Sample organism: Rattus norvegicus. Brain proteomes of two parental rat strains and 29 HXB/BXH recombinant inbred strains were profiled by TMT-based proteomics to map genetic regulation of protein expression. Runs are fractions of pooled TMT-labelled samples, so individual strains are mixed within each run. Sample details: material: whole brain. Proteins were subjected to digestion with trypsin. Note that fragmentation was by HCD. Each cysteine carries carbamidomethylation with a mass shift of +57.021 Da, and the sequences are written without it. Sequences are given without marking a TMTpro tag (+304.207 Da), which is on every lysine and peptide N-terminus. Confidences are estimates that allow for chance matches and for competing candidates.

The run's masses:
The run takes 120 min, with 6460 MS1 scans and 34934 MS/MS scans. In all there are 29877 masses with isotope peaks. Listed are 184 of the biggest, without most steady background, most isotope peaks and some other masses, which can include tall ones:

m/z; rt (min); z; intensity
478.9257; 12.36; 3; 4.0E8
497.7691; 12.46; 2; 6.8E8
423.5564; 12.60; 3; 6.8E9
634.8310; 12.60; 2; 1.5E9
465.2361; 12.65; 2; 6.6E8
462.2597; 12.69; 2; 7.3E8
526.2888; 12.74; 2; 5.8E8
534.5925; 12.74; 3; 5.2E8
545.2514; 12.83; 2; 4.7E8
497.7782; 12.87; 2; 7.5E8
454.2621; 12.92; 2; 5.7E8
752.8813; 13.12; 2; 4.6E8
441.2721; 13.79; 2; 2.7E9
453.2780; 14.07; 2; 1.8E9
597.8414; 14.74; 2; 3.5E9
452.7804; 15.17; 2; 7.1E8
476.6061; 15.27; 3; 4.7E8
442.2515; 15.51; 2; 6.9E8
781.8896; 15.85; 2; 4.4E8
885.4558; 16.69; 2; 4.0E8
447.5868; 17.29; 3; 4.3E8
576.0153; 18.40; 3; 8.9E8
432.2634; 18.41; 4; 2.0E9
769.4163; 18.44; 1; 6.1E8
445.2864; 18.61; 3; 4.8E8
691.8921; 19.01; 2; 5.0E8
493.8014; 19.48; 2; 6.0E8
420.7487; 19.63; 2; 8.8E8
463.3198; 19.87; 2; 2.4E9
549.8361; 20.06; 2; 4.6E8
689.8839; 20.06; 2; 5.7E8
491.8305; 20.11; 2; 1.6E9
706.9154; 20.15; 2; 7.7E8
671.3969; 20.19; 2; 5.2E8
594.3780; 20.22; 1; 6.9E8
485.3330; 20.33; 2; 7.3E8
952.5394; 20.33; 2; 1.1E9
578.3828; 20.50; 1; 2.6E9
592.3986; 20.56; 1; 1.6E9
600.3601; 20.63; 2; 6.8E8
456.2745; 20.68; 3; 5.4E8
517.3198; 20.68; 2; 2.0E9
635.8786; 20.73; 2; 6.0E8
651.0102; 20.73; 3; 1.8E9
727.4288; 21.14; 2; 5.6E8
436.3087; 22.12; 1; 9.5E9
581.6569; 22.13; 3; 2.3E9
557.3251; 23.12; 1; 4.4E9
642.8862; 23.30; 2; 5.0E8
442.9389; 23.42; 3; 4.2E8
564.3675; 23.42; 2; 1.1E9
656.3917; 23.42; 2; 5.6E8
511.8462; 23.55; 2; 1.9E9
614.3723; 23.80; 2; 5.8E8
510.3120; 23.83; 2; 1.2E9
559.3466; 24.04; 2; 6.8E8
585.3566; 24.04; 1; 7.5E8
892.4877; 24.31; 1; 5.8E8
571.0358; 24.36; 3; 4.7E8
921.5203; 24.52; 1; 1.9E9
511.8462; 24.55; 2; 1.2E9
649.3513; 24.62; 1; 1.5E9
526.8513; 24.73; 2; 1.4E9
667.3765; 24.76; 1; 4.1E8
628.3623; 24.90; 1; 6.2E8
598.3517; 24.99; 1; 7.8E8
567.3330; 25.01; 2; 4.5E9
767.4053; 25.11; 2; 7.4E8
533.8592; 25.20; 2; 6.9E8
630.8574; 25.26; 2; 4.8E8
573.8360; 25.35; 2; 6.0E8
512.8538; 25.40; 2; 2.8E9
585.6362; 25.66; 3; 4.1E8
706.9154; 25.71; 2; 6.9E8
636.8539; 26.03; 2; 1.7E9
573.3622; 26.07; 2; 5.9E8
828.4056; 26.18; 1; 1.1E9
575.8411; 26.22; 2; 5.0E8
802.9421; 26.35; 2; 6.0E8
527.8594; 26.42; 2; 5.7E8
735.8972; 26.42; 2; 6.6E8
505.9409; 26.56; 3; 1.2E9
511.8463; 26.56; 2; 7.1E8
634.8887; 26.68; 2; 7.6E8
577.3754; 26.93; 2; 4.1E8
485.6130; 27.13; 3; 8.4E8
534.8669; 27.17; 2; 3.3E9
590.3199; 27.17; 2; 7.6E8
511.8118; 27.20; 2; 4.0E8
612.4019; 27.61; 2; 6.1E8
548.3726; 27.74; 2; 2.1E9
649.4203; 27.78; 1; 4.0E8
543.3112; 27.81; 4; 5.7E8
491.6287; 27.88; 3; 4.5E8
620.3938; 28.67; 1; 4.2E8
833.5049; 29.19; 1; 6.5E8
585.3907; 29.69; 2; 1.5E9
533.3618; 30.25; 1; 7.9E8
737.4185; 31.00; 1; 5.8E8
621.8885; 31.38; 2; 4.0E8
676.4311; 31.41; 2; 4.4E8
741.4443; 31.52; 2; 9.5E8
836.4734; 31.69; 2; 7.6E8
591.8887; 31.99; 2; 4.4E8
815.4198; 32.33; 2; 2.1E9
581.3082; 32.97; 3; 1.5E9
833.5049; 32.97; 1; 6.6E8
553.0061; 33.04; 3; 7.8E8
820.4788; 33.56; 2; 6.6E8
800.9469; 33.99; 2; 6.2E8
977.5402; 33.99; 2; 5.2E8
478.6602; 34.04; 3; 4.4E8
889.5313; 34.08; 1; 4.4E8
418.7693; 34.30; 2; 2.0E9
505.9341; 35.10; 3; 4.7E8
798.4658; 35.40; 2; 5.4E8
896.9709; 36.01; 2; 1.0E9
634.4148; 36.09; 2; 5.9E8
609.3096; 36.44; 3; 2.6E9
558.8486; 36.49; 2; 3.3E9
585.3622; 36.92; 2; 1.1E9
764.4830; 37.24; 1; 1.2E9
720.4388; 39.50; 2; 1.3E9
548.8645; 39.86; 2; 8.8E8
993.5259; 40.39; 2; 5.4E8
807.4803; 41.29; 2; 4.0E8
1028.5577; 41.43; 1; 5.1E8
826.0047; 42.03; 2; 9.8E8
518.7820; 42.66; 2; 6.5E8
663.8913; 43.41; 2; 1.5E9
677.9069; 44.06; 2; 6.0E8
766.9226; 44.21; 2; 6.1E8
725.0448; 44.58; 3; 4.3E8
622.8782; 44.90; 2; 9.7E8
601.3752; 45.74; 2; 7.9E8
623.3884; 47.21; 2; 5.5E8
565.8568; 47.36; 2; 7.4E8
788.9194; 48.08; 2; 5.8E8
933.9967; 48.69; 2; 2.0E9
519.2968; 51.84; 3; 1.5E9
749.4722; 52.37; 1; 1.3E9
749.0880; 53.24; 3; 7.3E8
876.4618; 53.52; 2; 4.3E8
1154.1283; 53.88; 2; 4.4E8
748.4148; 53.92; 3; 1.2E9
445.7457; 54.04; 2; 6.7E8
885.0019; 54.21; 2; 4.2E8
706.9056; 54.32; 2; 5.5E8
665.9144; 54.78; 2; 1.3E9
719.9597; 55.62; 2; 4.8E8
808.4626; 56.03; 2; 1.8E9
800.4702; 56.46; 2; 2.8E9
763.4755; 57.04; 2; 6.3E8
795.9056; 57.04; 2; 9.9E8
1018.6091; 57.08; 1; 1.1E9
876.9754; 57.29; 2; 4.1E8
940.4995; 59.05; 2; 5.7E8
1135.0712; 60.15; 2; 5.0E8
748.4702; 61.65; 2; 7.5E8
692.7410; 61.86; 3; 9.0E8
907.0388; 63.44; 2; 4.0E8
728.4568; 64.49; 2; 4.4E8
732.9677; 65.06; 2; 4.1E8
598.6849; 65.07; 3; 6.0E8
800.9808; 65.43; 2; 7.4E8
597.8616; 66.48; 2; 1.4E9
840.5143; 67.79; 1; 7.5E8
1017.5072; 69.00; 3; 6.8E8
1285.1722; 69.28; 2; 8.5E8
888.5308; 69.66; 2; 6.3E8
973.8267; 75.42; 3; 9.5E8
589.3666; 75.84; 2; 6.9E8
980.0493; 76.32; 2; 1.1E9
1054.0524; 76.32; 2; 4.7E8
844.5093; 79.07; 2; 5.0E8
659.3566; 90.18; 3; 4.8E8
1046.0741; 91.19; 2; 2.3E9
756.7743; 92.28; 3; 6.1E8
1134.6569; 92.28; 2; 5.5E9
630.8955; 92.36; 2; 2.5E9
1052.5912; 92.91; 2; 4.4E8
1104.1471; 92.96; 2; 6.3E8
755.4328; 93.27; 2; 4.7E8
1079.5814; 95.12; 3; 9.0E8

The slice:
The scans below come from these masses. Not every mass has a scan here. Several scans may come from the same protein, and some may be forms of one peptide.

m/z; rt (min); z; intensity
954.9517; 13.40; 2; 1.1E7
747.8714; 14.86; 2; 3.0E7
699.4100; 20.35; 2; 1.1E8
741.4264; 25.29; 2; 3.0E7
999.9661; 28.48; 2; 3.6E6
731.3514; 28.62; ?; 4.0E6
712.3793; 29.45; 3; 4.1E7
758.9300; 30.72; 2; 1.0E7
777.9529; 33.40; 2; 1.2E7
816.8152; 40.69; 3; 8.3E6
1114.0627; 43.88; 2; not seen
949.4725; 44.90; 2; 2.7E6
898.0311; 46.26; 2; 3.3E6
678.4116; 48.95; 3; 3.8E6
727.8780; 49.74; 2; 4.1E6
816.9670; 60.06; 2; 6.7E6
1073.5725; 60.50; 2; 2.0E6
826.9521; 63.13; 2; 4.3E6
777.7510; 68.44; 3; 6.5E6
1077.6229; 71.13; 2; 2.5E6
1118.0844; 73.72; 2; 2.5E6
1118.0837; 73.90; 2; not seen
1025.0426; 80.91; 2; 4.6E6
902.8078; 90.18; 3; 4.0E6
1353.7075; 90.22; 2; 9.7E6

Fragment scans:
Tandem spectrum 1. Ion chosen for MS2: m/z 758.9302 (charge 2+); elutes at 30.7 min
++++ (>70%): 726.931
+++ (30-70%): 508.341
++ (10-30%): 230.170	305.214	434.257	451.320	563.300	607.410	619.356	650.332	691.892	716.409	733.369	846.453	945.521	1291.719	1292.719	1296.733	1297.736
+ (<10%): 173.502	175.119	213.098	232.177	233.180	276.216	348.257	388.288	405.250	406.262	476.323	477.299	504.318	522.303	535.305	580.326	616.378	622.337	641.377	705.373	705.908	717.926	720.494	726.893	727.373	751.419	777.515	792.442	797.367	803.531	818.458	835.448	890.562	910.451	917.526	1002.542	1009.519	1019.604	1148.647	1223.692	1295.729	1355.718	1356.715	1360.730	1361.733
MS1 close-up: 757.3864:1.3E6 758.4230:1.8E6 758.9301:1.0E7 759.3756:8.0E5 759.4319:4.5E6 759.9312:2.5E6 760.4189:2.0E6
Ion assignments:
- 305.214: intact tag
- 406.262: a1
- 434.257: b1
- 451.320: y1
- 508.341: y2
- 535.305: a2
- 563.300: b2
- 607.410: y3
- 622.337: a3
- 650.332: b3
- 720.494: y4
- 726.931: precursor-CH4SO++
- 733.369: b4-CH4SO
- 797.367: b4
- 803.531: y5-CH4SO
- 846.453: b5-CH4SO
- 890.562: y6-CH4SO
- 910.451: b5
- 945.521: b6-CH4SO
- 1002.542: b7-CH4SO
- 1009.519: b6
- 1019.604: y7-CH4SO
Top hit: EESM[Oxidation]LVGK (firm)
From: G protein-regulated inducer of neurite outgrowth 1 (Gprin1, A0A8I6AJM0)

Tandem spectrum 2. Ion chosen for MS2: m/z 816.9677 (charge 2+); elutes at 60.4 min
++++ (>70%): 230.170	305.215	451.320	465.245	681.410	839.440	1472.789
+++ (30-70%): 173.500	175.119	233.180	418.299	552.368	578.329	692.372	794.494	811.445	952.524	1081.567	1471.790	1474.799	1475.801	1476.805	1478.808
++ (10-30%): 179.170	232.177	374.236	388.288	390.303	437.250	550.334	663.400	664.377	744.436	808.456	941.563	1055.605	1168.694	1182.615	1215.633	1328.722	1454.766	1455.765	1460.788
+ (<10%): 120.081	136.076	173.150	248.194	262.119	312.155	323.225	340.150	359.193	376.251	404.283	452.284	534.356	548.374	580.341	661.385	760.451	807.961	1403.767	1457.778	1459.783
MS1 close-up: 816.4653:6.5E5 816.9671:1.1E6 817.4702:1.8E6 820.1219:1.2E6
Ion assignments:
- 120.081: immonium F
- 262.119: int. NF
- 305.215: intact tag
- 437.250: a1
- 451.320: y1
- 465.245: b1
- 534.356: y2-H2O
- 550.334: a2
- 552.368: y2
- 578.329: b2
- 663.400: y3-H2O
- 664.377: a3
- 681.410: y3
- 692.372: b3
- 794.494: y4
- 807.961: precursor-H2O++
- 808.456: precursor-NH3++
- 811.445: a4
- 839.440: b4
- 941.563: y5
- 952.524: b5
- 1055.605: y6
- 1081.567: b6
- 1168.694: y7
- 1182.615: b7
Top hit: CINFIETK (firm)
From: Oligophrenin-1 (Ophn1, P0CAX5)

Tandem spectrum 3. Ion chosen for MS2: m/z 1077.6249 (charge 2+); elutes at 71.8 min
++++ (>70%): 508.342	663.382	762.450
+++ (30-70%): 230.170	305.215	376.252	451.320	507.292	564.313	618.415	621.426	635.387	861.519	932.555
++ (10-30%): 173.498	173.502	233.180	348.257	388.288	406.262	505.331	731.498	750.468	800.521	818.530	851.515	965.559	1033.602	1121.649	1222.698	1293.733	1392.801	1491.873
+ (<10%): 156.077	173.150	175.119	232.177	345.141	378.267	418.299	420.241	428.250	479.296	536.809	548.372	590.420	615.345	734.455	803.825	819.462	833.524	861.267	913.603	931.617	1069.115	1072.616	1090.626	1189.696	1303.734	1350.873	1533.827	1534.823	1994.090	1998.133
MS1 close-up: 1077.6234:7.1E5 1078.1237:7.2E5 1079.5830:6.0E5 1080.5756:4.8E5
Ion assignments:
- 305.215: intact tag
- 345.141: int. NTE
- 348.257: a1
- 376.252: b1
- 451.320: y1
- 479.296: a2
- 507.292: b2
- 508.342: y2
- 564.313: b3
- 621.426: y3
- 635.387: a4
- 663.382: b4
- 734.455: a5
- 750.468: y4
- 762.450: b5
- 833.524: a6
- 851.515: y5
- 861.519: b6
- 932.555: b7
- 965.559: y6
- 1033.602: b8
- 1069.115: precursor-NH3++
- 1072.616: b9-H2O
- 1090.626: b9
- 1121.649: y8
- 1189.696: b10
- 1222.698: y9
- 1293.733: y10
- 1303.734: b11
- 1392.801: y11
- 1491.873: y12
- 1533.827: b13
- 1534.823: b13 13C
Top hit: AMGVVVATGVNTEIGK (firm)
From: Sarcoplasmic/endoplasmic reticulum calcium ATPase 2 (Atp2a2, P11507)

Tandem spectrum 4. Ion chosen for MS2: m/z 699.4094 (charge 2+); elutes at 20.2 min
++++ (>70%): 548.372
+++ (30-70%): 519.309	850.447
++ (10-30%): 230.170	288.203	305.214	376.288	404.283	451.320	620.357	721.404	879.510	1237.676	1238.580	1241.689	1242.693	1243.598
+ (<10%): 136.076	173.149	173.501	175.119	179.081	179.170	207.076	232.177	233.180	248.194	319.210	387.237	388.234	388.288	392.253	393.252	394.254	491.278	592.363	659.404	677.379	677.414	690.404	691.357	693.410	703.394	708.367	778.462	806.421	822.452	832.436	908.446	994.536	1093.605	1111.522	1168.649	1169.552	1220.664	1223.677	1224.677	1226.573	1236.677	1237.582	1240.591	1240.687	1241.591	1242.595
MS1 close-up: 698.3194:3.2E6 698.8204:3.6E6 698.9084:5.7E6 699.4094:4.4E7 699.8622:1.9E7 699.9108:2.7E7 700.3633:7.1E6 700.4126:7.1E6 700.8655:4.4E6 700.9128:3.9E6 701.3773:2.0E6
Ion assignments:
- 305.214: intact tag
- 376.288: a1
- 404.283: b1
- 451.320: y1
- 519.309: b2
- 548.372: y2
- 592.363: a3
- 620.357: b3
- 659.404: y3-H2O
- 677.414: y3
- 690.404: precursor-H2O++
- 693.410: a4
- 703.394: b4-H2O
- 721.404: b4
- 778.462: y4
- 822.452: a5
- 832.436: b5-H2O
- 850.447: b5
- 879.510: y5
- 994.536: y6
Top hit: VDTTEPK (firm)
From: G protein-regulated inducer of neurite outgrowth 1 (Gprin1, A0A8I6AJM0)
Further peaks fit a co-eluting peptide: GEAEYQEIR, 2+, precursor 699.86. Ions: y1 175.119, y2 288.203, b2 491.278, b4 691.357, y5 708.367, y7 908.446, b7 1111.522

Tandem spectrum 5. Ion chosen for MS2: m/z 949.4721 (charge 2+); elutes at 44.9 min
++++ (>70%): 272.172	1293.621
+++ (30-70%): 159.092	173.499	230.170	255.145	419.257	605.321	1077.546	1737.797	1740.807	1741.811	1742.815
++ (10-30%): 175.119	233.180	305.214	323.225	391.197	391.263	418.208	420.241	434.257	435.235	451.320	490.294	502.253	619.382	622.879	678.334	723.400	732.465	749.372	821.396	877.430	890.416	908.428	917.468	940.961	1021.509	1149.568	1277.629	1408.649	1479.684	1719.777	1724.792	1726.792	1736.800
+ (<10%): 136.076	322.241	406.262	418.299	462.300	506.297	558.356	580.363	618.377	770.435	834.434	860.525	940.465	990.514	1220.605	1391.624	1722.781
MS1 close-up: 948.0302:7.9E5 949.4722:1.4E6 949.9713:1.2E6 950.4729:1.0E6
Ion assignments:
- 136.076: immonium Y
- 159.092: immonium W
- 175.119: y1
- 255.145: y2-NH3
- 272.172: y2
- 305.214: intact tag
- 391.263: a1
- 418.208: y3-NH3
- 419.257: b1
- 435.235: y3
- 462.300: a2
- 490.294: b2
- 605.321: b3
- 678.334: y5
- 749.372: y6
- 821.396: b5
- 877.430: y7
- 890.416: b6-H2O
- 908.428: b6
- 940.465: precursor-H2O++
- 940.961: precursor-NH3++
- 990.514: y8
- 1021.509: b7
- 1077.546: y9
- 1149.568: b8
- 1220.605: b9
- 1277.629: b10
- 1293.621: y11
- 1391.624: y12-NH3
- 1408.649: y12
- 1479.684: y13
Top hit: NADSESLQAGWYPR (firm)
From: 8-oxo-dGDP phosphatase NUDT18 (Nudt18, Q641Y7)

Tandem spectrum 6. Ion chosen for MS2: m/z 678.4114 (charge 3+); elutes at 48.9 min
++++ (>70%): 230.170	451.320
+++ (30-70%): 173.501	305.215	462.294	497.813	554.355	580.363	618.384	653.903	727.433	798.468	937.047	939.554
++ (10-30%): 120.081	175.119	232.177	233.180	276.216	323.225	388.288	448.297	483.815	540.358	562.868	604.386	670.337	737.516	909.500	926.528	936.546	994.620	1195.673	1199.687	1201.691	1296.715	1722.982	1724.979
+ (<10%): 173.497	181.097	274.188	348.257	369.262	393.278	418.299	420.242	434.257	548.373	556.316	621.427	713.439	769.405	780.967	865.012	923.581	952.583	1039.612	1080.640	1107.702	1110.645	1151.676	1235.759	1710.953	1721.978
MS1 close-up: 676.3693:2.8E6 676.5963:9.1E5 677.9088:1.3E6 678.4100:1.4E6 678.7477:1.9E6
Ion assignments:
- 120.081: immonium F
- 305.215: intact tag
- 369.262: b1++
- 451.320: y1
- 462.294: b3++
- 497.813: b4++
- 554.355: b5++
- 580.363: y2
- 618.384: b6++
- 653.903: b7++
- 727.433: y3
- 737.516: b1
- 798.468: y4
- 909.500: y5-NH3
- 923.581: b3
- 926.528: y5
- 994.620: b4
- 1039.612: y6
- 1107.702: b5
- 1110.645: y7
- 1235.759: b6
- 1296.715: y9
Top hit: KGEALQAFEK (firm)
From: Microtubule-associated protein 9 (Map9, D3ZAG3)

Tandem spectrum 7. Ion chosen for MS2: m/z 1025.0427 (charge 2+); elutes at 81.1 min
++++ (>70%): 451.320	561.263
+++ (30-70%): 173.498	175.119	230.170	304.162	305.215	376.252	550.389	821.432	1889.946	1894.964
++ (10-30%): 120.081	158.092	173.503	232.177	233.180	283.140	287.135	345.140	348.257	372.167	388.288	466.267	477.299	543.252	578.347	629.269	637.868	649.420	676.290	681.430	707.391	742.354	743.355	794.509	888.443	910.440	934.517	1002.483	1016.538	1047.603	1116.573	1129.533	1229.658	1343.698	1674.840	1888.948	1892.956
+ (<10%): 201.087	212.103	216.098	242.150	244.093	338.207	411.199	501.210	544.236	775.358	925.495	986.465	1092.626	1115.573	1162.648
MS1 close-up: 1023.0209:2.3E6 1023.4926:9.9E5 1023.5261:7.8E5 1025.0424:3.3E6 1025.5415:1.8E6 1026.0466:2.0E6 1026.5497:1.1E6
Ion assignments:
- 158.092: y1-NH3
- 175.119: y1
- 287.135: y2-NH3
- 304.162: y2
- 305.215: intact tag
- 345.140: int. TEN
- 348.257: a1
- 376.252: b1
- 477.299: b2
- 543.252: y4-H2O
- 544.236: y4-NH3
- 561.263: y4
- 578.347: b3
- 676.290: y5
- 707.391: b4
- 775.358: y6
- 821.432: b5
- 888.443: y7
- 934.517: b6
- 1002.483: y8
- 1016.538: precursor-NH3++
- 1047.603: b7
- 1115.573: y9
Top hit: ATTENLLNLVDQEER (firm)
From: TGF-beta activated kinase 1 (MAP3K7) binding protein 3 (Tab3, A0A8I6ABN5)

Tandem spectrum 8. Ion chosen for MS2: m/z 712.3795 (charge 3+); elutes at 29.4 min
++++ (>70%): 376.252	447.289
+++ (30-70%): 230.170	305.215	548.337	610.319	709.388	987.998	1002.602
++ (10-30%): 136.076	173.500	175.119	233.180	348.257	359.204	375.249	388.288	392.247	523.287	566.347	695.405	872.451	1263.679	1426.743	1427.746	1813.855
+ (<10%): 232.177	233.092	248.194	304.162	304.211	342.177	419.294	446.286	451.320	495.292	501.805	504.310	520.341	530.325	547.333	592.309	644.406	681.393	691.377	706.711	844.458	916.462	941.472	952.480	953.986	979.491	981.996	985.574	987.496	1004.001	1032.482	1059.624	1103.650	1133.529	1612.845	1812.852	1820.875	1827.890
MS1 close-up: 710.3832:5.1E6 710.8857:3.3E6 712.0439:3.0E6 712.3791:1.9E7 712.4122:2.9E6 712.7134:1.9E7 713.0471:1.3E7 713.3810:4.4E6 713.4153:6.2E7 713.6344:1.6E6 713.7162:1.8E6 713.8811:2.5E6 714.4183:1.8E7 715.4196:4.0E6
Ion assignments:
- 136.076: immonium Y
- 175.119: y1
- 305.215: intact tag
- 342.177: y3-NH3
- 359.204: y3
- 392.247: b1
- 495.292: a2
- 501.805: y6++
- 523.287: b2
- 592.309: b3-H2O
- 610.319: b3
- 644.406: int. PNK
- 681.393: a4
- 691.377: b4-H2O
- 706.711: precursor-NH3+++
- 709.388: b4
- 844.458: a5
- 872.451: b5
- 985.574: y6-NH3
- 1002.602: y6
- 1032.482: b6
- 1103.650: y7
- 1133.529: b7
- 1263.679: y8
- 1426.743: y9
- 1427.746: y9 13C
- 1612.845: y11
Top hit: SMSVYCTPNKPSR (firm)
From: Sarcoplasmic/endoplasmic reticulum calcium ATPase 2 (Atp2a2, P11507)

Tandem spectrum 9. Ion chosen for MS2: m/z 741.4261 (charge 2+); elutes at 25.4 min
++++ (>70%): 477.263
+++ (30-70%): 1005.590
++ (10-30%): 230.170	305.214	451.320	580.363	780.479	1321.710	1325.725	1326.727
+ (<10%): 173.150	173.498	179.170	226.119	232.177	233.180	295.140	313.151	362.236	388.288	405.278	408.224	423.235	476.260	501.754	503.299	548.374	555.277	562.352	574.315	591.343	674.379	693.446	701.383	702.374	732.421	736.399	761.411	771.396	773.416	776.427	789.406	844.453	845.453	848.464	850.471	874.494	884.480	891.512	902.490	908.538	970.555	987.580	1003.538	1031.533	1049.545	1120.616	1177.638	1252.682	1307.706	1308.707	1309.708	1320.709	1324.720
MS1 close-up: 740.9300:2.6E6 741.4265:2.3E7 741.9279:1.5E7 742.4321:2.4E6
Ion assignments:
- 226.119: int. PQ
- 295.140: int. PQS-H2O
- 305.214: intact tag
- 313.151: int. PQS
- 362.236: b1
- 451.320: y1
- 477.263: b2
- 503.299: y6++
- 555.277: int. PQSLE
- 562.352: y2-H2O
- 574.315: b3
- 580.363: y2
- 674.379: a4
- 693.446: y3
- 702.374: b4
- 732.421: precursor-H2O++
- 761.411: a5
- 771.396: b5-H2O
- 780.479: y4
- 789.406: b5
- 874.494: a6
- 884.480: b6-H2O
- 891.512: y5-NH3
- 902.490: b6
- 908.538: y5
- 987.580: y6-H2O
- 1003.538: a7
- 1005.590: y6
- 1031.533: b7
- 1120.616: y7
Top hit: GDPQSLEK (firm)
From: G protein-regulated inducer of neurite outgrowth 1 (Gprin1, A0A8I6AJM0)

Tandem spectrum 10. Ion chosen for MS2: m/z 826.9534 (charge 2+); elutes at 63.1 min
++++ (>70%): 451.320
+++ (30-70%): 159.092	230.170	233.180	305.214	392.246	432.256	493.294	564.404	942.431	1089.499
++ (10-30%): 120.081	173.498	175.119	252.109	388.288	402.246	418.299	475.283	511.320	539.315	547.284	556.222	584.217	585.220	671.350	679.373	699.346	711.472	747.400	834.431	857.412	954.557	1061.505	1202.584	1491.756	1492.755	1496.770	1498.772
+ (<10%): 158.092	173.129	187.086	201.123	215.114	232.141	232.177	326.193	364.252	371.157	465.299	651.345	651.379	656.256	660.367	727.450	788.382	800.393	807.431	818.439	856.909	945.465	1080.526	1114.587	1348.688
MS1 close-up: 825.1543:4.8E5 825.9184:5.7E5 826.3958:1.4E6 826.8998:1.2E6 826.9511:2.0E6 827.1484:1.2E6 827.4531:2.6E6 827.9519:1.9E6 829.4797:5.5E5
Ion assignments:
- 120.081: immonium F
- 305.214: intact tag
- 364.252: a1
- 392.246: b1
- 451.320: y1
- 511.320: a2
- 539.315: b2
- 564.404: y2
- 671.350: a3
- 699.346: b3
- 711.472: y3
- 818.439: precursor-NH3++
- 942.431: b5
- 954.557: y5
- 1061.505: a6
- 1089.499: b6
- 1114.587: y6
- 1202.584: b7
Top hit: SFCENFLK (firm)
From: ubiquitinyl hydrolase 1 (Usp24, A0A8I6A2B7)

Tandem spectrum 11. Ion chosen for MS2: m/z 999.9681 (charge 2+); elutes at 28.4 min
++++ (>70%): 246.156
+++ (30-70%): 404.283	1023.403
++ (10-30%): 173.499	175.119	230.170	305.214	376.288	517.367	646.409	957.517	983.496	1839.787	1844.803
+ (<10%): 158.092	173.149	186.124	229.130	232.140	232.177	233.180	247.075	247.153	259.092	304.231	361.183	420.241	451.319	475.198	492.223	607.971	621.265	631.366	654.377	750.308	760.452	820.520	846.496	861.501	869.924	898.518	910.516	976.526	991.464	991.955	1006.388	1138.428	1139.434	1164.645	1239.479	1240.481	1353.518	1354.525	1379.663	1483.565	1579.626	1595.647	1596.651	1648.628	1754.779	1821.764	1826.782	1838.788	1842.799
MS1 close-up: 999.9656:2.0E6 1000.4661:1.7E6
Ion assignments:
- 158.092: y1-NH3
- 175.119: y1
- 229.130: y2-NH3
- 246.156: y2
- 247.075: int. MD
- 259.092: int. EE
- 305.214: intact tag
- 361.183: y3
- 376.288: a1
- 404.283: b1
- 475.198: y4-NH3
- 492.223: y4
- 517.367: b2
- 621.265: y5
- 646.409: b3
- 750.308: y6
- 760.452: b4
- 861.501: b5
- 976.526: b6
- 1023.403: y9
- 1138.428: y10
- 1239.479: y11
- 1353.518: y12
- 1354.525: y12 13C
- 1595.647: y14
Top hit: VIENTDGSEEEMDAR (firm)
From: Myosin-11 (Fragments) (Myh11, Q63862)

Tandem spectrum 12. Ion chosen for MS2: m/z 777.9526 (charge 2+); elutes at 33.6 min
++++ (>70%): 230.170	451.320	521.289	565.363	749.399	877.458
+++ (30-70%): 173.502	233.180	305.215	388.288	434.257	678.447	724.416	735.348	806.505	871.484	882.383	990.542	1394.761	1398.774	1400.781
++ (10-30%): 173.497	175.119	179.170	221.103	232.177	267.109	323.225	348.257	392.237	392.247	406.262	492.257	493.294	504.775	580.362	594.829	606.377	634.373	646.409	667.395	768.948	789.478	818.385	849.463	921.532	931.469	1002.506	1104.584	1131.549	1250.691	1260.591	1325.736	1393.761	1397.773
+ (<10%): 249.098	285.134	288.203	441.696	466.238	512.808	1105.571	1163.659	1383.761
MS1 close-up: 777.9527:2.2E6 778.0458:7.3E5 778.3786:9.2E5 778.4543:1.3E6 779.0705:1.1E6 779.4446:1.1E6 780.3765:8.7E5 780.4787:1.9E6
Ion assignments:
- 305.215: intact tag
- 392.247: b1
- 451.320: y1
- 493.294: a2
- 521.289: b2
- 565.363: y2
- 606.377: a3
- 634.373: b3
- 678.447: y3
- 749.399: b4
- 768.948: precursor-H2O++
- 789.478: y4-NH3
- 806.505: y4
- 849.463: a5
- 877.458: b5
- 921.532: y5
- 990.542: b6
- 1104.584: b7
- 1163.659: y7
Top hit: SEIDQINK (firm)
From: Cyclin-dependent kinase 11B (Cdk11b, D4A3G2)
Further peaks fit a co-eluting peptide: EGEDM[Oxidation]IAEEHFGSEK, 3+, precursor 778.05. Ions: y2 580.362, y3 667.395, y4 724.416, b4 735.348, y5 871.484, b5 882.383

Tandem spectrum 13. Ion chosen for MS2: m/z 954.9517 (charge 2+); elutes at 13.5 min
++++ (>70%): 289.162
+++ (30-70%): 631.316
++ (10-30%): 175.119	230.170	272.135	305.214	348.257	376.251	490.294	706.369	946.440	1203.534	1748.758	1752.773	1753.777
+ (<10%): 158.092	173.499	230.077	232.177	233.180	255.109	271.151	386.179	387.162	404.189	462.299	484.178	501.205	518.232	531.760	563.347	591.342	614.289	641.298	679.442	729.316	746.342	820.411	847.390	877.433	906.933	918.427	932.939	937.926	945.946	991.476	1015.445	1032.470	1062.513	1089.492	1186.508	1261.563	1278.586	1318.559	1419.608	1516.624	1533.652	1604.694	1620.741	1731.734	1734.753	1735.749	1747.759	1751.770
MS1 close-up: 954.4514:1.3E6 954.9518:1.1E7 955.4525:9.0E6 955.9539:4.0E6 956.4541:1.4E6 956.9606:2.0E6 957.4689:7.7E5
Ion assignments:
- 158.092: y1-NH3
- 175.119: y1
- 230.077: int. DN
- 271.151: y2-H2O
- 272.135: y2-NH3
- 289.162: y2
- 305.214: intact tag
- 348.257: a1
- 376.251: b1
- 386.179: y3-H2O
- 387.162: y3-NH3
- 404.189: y3
- 462.299: a2
- 490.294: b2
- 501.205: y4-NH3
- 518.232: y4
- 563.347: a3
- 591.342: b3
- 614.289: y5-NH3
- 631.316: y5
- 706.369: b4
- 729.316: y6-NH3
- 746.342: y6
- 820.411: b5
- 847.390: y7
- 877.433: b6
- 918.427: y8
- 945.946: precursor-H2O++
- 946.440: precursor-NH3++
- 991.476: b7
- 1015.445: y9-NH3
- 1032.470: y9
- 1062.513: b8
- 1089.492: y10
- 1186.508: y11-NH3
- 1203.534: y11
- 1261.563: b10-NH3
- 1278.586: b10
- 1318.559: y12
- 1419.608: y13
- 1516.624: y14-NH3
- 1533.652: y14
- 1620.741: b13
Top hit: ANTDNGNATDINDNR (firm)
From: Kinesin heavy chain isoform 5A (Kif5a, Q6QLM7)

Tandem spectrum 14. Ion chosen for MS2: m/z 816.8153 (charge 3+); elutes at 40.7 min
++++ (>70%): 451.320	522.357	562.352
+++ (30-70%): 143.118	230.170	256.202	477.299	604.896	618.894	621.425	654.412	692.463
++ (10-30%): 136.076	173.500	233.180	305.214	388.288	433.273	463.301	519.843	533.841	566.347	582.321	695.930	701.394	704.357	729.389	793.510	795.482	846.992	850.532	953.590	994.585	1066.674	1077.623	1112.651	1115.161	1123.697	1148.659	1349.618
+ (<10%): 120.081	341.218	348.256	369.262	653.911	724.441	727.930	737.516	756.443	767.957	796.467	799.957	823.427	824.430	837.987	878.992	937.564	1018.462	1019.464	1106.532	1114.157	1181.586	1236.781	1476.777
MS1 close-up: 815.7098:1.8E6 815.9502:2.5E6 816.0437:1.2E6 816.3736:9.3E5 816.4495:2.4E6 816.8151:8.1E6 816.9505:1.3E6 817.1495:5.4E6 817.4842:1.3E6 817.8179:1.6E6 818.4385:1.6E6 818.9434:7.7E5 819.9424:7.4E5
Ion assignments:
- 305.214: intact tag
- 369.262: b1++
- 451.320: y1
- 477.299: b3++
- 522.357: y2
- 533.841: b4++
- 562.352: b5++
- 618.894: b6++
- 621.425: y3
- 654.412: b7++
- 692.463: y4
- 727.930: b8++
- 737.516: b1
- 756.443: b9++
- 793.510: y5
- 795.482: precursor-CH4SO+++
- 799.957: b10++
- 850.532: y6
- 878.992: b12++
- 937.564: y7
- 953.590: b3
- 994.585: y8
- 1066.674: b4
- 1077.623: y9-CH4SO
- 1123.697: b5
- 1148.659: y10-CH4SO
- 1236.781: b6
Top hit: KSEIGIAM[Oxidation]GSGTAVAK (firm)
From: Sarcoplasmic/endoplasmic reticulum calcium ATPase 2 (Atp2a2, P11507)

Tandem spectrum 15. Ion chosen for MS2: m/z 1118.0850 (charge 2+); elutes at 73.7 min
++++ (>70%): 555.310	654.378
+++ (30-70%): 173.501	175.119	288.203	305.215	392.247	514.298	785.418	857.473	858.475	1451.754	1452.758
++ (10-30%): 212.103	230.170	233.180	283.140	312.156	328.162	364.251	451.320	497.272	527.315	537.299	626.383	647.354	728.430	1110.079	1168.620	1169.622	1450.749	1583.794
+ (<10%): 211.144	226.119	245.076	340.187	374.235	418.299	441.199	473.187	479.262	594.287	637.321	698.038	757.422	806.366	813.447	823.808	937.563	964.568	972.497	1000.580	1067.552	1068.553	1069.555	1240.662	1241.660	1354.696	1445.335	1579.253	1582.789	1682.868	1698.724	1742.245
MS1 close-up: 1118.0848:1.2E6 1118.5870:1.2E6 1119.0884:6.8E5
Ion assignments:
- 175.119: y1
- 211.144: int. LP
- 212.103: int. PN
- 245.076: int. DE
- 283.140: int. PNA
- 305.215: intact tag
- 312.156: int. PVD
- 340.187: int. PLE
- 364.251: a1
- 392.247: b1
- 441.199: int. PVDE
- 479.262: int. PNAPV
- 497.272: y4-NH3
- 514.298: y4
- 527.315: a2
- 537.299: b2-H2O
- 555.310: b2
- 594.287: int. PNAPVD
- 626.383: a3
- 654.378: b3
- 728.430: y6
- 757.422: a4
- 785.418: b4
- 857.473: y7
- 858.475: y7 13C
- 972.497: y8
- 1067.552: b7
- 1068.553: b7 13C
- 1069.555: b7 13C2
- 1168.620: y10
- 1450.749: y13
Top hit: SYVMPNAPVDETLPLER (firm)
From: Endonuclease (Endog, A6JTV7)

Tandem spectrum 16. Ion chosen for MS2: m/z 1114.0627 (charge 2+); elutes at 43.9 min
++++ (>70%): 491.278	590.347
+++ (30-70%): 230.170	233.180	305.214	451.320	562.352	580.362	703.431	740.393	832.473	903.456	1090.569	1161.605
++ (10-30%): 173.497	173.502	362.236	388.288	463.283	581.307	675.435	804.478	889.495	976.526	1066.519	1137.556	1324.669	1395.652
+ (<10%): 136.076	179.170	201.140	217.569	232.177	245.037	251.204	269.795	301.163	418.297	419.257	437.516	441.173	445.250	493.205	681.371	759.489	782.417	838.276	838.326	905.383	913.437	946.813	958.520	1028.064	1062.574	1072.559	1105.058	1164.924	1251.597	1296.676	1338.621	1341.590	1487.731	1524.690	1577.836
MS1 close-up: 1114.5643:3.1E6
Ion assignments:
- 136.076: immonium Y
- 305.214: intact tag
- 362.236: b1
- 451.320: y1
- 463.283: a2
- 491.278: b2
- 562.352: a3
- 580.362: y2
- 590.347: b3
- 675.435: a4
- 703.431: b4
- 740.393: y3
- 804.478: a5
- 832.473: b5
- 889.495: b6
- 903.456: y4
- 958.520: b7-H2O
- 976.526: b7
- 1062.574: a8
- 1066.519: y5
- 1072.559: b8-H2O
- 1090.569: b8
- 1105.058: precursor-H2O++
- 1137.556: y6
- 1161.605: b9
- 1251.597: y7
- 1296.676: a10
- 1324.669: b10
- 1338.621: y8
- 1395.652: y9
- 1487.731: b11
- 1524.690: y10
Top hit: GEVLEGSNAYYCEK (firm)
From: ubiquitinyl hydrolase 1 (Usp24, A0A8I6A2B7)

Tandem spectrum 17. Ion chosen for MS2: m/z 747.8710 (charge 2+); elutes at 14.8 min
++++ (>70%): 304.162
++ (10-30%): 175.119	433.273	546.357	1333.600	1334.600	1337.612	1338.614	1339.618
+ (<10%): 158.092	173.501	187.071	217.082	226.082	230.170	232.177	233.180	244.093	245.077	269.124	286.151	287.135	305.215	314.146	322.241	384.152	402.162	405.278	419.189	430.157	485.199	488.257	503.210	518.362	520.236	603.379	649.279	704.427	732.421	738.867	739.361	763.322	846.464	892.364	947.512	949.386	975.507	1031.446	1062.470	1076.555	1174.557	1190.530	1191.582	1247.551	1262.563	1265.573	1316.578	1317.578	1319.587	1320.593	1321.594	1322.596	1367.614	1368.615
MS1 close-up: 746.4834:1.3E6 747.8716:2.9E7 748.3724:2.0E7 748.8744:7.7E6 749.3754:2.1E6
Ion assignments:
- 158.092: y1-NH3
- 175.119: y1
- 187.071: int. GE
- 217.082: int. TD
- 226.082: int. EN-H2O
- 244.093: int. EN
- 245.077: int. DE
- 286.151: y2-H2O
- 287.135: y2-NH3
- 304.162: y2
- 305.215: intact tag
- 402.162: y3-NH3
- 405.278: a1
- 419.189: y3
- 430.157: int. GENE
- 433.273: b1
- 503.210: y4-NH3
- 518.362: a2
- 520.236: y4
- 546.357: b2
- 603.379: b3
- 649.279: y5
- 704.427: a4
- 732.421: b4
- 738.867: precursor-H2O++
- 739.361: precursor-NH3++
- 763.322: y6
- 846.464: b5
- 892.364: y7
- 947.512: a6
- 949.386: y8
- 975.507: b6
- 1062.470: y9
- 1076.555: b7
- 1174.557: b8-NH3
- 1191.582: b8
Top hit: QIGENETDER (firm)
From: Talin 2 (Tln2, D3ZA84)

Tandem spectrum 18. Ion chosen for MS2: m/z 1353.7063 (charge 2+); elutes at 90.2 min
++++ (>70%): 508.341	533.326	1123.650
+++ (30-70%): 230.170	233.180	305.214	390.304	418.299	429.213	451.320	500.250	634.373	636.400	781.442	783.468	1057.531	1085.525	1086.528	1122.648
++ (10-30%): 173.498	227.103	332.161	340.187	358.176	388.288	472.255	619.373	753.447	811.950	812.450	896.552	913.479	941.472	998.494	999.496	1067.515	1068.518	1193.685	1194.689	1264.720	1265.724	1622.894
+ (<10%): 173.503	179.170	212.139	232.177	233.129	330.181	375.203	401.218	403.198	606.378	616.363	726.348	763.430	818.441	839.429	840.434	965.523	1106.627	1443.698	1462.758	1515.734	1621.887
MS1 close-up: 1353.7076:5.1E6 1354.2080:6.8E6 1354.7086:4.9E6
Ion assignments:
- 227.103: int. PE
- 305.214: intact tag
- 332.161: int. PYA
- 340.187: int. PEL
- 358.176: int. PPY
- 390.304: a1
- 403.198: int. PYAA
- 418.299: b1
- 429.213: int. PPYA
- 451.320: y1
- 500.250: int. PPYAA
- 508.341: y2
- 533.326: b2
- 606.378: a3
- 616.363: b3-H2O
- 619.373: y3-NH3
- 634.373: b3
- 636.400: y3
- 753.447: a4
- 763.430: b4-H2O
- 781.442: b4
- 783.468: y4
- 896.552: y5
- 913.479: a5
- 941.472: b5
- 998.494: b6
- 999.496: b6 13C
- 1057.531: a7
- 1067.515: b7-H2O
- 1085.525: b7
- 1086.528: b7 13C
- 1122.648: y7
- 1123.650: y7 13C
- 1193.685: y8
- 1194.689: y8 13C
- 1264.720: y9
- 1265.724: y9 13C
- 1621.887: y12
Top hit: LDTFCGSPPYAAPELFQGK (firm)
From: MAP/microtubule affinity-regulating kinase 3 (Mark3, Q8VHF0) (or a close relative)

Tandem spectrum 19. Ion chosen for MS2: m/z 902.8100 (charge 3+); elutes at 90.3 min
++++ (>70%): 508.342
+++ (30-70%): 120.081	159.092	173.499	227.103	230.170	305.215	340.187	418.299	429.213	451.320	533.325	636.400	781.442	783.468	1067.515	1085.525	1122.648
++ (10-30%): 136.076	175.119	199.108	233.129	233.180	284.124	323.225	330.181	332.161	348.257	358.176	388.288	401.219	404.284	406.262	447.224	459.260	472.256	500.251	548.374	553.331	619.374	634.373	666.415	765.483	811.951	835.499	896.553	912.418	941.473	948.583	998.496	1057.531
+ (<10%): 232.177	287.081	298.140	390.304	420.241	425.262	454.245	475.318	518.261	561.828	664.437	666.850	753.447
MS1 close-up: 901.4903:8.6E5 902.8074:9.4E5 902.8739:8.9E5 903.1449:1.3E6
Same neutral mass as scan 18, at another charge and at about the same time. Recurring here: scan 18's b6, b7, y1, y2, y3, y4, y5 and y7.
Ion assignments:
- 120.081: immonium F
- 136.076: immonium Y
- 199.108: int. PE-CO
- 227.103: int. PE
- 298.140: int. APE
- 305.215: intact tag
- 332.161: int. PYA
- 340.187: int. PEL
- 358.176: int. PPY
- 390.304: a1
- 418.299: b1
- 429.213: int. PPYA
- 451.320: y1
- 500.251: int. PPYAA
- 508.342: y2
- 518.261: int. ELFQ
- 533.325: b2
- 561.828: y7++
- 619.374: y3-NH3
- 634.373: b3
- 636.400: y3
- 753.447: a4
- 781.442: b4
- 783.468: y4
- 896.553: y5
- 941.473: b5
- 998.496: b6
- 1057.531: a7
- 1067.515: b7-H2O
- 1085.525: b7
- 1122.648: y7
Top hit: LDTFCGSPPYAAPELFQGK (firm)
From: MAP/microtubule affinity-regulating kinase 3 (Mark3, Q8VHF0) (or a close relative)

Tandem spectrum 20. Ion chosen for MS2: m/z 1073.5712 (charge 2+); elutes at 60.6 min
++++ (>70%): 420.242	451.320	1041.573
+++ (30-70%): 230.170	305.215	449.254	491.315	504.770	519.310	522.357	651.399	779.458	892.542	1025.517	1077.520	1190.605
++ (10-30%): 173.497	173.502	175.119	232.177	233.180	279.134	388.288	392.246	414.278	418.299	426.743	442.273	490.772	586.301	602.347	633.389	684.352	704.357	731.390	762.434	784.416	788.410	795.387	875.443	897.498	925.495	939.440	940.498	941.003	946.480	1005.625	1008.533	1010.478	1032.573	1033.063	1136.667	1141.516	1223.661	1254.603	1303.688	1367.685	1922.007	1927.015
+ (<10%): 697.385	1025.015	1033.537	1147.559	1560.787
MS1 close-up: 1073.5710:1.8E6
Ion assignments:
- 305.215: intact tag
- 392.246: a1
- 420.242: b1
- 451.320: y1
- 491.315: a2
- 519.310: b2
- 522.357: y2
- 602.347: b3-CH4SO
- 633.389: y3-H2O
- 651.399: y3
- 731.390: b4-CH4SO
- 762.434: y4-NH3
- 779.458: y4
- 788.410: b5-CH4SO
- 795.387: b4
- 875.443: b6-CH4SO
- 892.542: y5
- 939.440: b6
- 946.480: b7-CH4SO
- 1005.625: y6
- 1010.478: b7
- 1041.573: precursor-CH4SO++
- 1077.520: b8-CH4SO
- 1136.667: y7
- 1141.516: b8
- 1190.605: b9-CH4SO
- 1254.603: b9
- 1303.688: b10-CH4SO
- 1367.685: b10
- 1560.787: b12-CH4SO
Top hit: DVM[Oxidation]EGSAMLIQEAK (firm)
From: Talin 2 (Tln2, D3ZA84)

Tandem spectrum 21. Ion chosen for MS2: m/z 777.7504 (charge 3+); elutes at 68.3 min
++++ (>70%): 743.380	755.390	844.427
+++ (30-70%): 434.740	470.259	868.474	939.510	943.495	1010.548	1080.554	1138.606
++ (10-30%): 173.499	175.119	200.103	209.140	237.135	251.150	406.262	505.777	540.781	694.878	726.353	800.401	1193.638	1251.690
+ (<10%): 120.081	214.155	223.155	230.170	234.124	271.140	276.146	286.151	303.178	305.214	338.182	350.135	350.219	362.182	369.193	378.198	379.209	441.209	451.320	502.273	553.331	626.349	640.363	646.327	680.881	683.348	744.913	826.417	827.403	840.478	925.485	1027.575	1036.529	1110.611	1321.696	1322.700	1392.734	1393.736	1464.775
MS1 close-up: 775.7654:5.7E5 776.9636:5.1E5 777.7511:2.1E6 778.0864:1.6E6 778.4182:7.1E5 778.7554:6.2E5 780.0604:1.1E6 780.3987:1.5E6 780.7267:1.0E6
Ion assignments:
- 120.081: immonium F
- 175.119: y1
- 200.103: int. AQ
- 209.140: int. HV-CO
- 223.155: int. LH-CO
- 237.135: int. HV
- 251.150: int. LH
- 271.140: int. AAQ
- 286.151: y2-NH3
- 303.178: y2
- 305.214: intact tag
- 338.182: int. HVT
- 350.135: int. FSD
- 350.219: int. LHV
- 379.209: int. QLH
- 406.262: b1
- 441.209: int. PGSAQ
- 502.273: y4
- 540.781: y10++
- 553.331: b2
- 640.363: b3
- 646.327: y6
- 694.878: b10++
- 726.353: y7-NH3
- 743.380: y7
- 755.390: b4
- 826.417: y8-H2O
- 827.403: y8-NH3
- 840.478: a5
- 844.427: y8
- 868.474: b5
- 925.485: y9-H2O
- 939.510: b6
- 943.495: y9
- 1010.548: b7
- 1080.554: y10
- 1110.611: a8
- 1138.606: b8
- 1193.638: y11
- 1251.690: b9
- 1321.696: y12
- 1322.700: y12 13C
- 1392.734: y13
- 1393.736: y13 13C
Top hit: TFSDLAAQLHVTPGSAQQR (firm)
From: Bcl2-like 2 (Bcl2l2, A0ABK0KYJ0)

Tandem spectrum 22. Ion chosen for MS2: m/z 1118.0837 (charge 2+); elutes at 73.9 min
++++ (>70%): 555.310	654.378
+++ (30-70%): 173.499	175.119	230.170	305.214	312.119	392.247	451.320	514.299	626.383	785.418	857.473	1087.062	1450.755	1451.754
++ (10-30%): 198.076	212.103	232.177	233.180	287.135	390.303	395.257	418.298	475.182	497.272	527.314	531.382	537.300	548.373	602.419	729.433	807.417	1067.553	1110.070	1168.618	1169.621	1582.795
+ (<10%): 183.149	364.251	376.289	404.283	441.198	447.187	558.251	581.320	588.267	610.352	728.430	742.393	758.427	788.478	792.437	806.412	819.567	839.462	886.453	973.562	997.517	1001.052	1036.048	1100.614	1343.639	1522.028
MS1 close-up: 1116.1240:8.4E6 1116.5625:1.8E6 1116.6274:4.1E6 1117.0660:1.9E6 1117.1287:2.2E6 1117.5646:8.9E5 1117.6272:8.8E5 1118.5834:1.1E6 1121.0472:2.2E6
Same precursor as scan 15 and at about the same time. Shared peaks include that scan's b4, b7, y1, y4, y6, y7, y10 and y13.
Ion assignments:
- 175.119: y1
- 212.103: int. PN
- 287.135: y2-NH3
- 305.214: intact tag
- 364.251: a1
- 392.247: b1
- 441.198: int. PVDE
- 497.272: y4-NH3
- 514.299: y4
- 527.314: a2
- 537.300: b2-H2O
- 555.310: b2
- 610.352: y5-NH3
- 626.383: a3
- 654.378: b3
- 728.430: y6
- 785.418: b4
- 839.462: y7-H2O
- 857.473: y7
- 1067.553: b7
- 1168.618: y10
- 1169.621: y10 13C
- 1450.755: y13
Top hit: SYVMPNAPVDETLPLER (firm)
From: Endonuclease (Endog, A6JTV7)

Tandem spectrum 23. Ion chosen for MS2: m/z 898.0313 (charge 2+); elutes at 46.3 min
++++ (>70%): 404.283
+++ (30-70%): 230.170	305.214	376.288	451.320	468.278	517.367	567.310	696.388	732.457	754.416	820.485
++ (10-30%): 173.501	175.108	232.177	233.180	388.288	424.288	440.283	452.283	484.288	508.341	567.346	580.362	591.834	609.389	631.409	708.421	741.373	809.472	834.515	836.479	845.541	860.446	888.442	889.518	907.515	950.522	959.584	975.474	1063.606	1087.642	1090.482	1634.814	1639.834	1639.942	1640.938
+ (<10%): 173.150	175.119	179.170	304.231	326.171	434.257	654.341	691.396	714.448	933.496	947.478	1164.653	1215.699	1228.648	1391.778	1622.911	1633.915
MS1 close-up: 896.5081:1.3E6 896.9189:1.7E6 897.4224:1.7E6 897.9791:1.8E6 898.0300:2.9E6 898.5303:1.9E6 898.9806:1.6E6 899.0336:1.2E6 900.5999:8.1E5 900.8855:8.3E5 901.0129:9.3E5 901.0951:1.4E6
Ion assignments:
- 305.214: intact tag
- 376.288: a1
- 404.283: b1
- 451.320: y1
- 517.367: b2
- 580.362: y2
- 631.409: b3
- 691.396: y3-NH3
- 696.388: y9++
- 708.421: y3
- 714.448: b4-H2O
- 732.457: b4
- 836.479: y4
- 845.541: b5
- 889.518: precursor-NH3++
- 933.496: y5-NH3
- 950.522: y5
- 959.584: b6
- 1063.606: y6
- 1087.642: b7
- 1164.653: y7
- 1215.699: b8
- 1391.778: y9
Top hit: VLNTLNQQEK (firm)
From: Golgi brefeldin A resistant guanine nucleotide exchange factor 1 (Gbf1, F1M8X9)

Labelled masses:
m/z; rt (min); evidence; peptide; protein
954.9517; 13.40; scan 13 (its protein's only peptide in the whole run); ANTDNGNATDINDNR; Kif5a (rests on one peptide)
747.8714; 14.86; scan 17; QIGENETDER; Tln2
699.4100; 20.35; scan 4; VDTTEPK; Gprin1
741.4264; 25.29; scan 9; GDPQSLEK; Gprin1
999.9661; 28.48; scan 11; VIENTDGSEEEMDAR; Myh11
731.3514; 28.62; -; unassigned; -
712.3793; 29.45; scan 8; SMSVYCTPNKPSR; Atp2a2
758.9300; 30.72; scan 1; EESM[Oxidation]LVGK; Gprin1
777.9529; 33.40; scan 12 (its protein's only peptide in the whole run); SEIDQINK; Cdk11b (rests on one peptide)
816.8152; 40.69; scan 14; KSEIGIAM[Oxidation]GSGTAVAK; Atp2a2
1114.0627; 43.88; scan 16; GEVLEGSNAYYCEK; Usp24
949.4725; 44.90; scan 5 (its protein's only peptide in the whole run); NADSESLQAGWYPR; Nudt18 (rests on one peptide)
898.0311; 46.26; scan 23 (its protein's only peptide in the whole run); VLNTLNQQEK; Gbf1 (rests on one peptide)
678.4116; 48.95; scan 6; KGEALQAFEK; Map9
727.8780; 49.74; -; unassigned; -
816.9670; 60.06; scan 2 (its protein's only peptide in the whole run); CINFIETK; Ophn1 (rests on one peptide)
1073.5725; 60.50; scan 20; DVM[Oxidation]EGSAMLIQEAK; Tln2
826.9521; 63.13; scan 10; SFCENFLK; Usp24
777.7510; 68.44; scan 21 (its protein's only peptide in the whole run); TFSDLAAQLHVTPGSAQQR; Bcl2l2 (rests on one peptide)
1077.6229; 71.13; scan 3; AMGVVVATGVNTEIGK; Atp2a2
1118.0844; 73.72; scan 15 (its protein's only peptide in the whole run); SYVMPNAPVDETLPLER; Endog (rests on one peptide)
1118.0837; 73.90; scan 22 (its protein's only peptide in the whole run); SYVMPNAPVDETLPLER; Endog (rests on one peptide)
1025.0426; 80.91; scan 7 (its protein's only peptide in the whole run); ATTENLLNLVDQEER; Tab3 (rests on one peptide)
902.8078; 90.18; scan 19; LDTFCGSPPYAAPELFQGK; Mark3 (or a close relative)
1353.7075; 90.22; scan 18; LDTFCGSPPYAAPELFQGK; Mark3 (or a close relative)

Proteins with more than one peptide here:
- Scans 1, 4 and 9: 3 peptides of G protein-regulated inducer of neurite outgrowth 1 (Gprin1, A0A8I6AJM0). These scans cover residues 124-131, 446-453 and 538-544 of its 914 residues.
- Scans 3, 8 and 14: 3 peptides of Sarcoplasmic/endoplasmic reticulum calcium ATPase 2 (Atp2a2, P11507). These scans cover residues 219-234, 493-505 and 712-727 of its 1043 residues.
- Scans 10 and 16: 2 peptides of ubiquitinyl hydrolase 1 (Usp24, A0A8I6A2B7). These scans cover residues 1217-1224 and 1865-1878 of its 2637 residues.
- Scans 17 and 20: 2 peptides of Talin 2 (Tln2, D3ZA84). These scans cover residues 659-668 and 1161-1174 of its 2559 residues.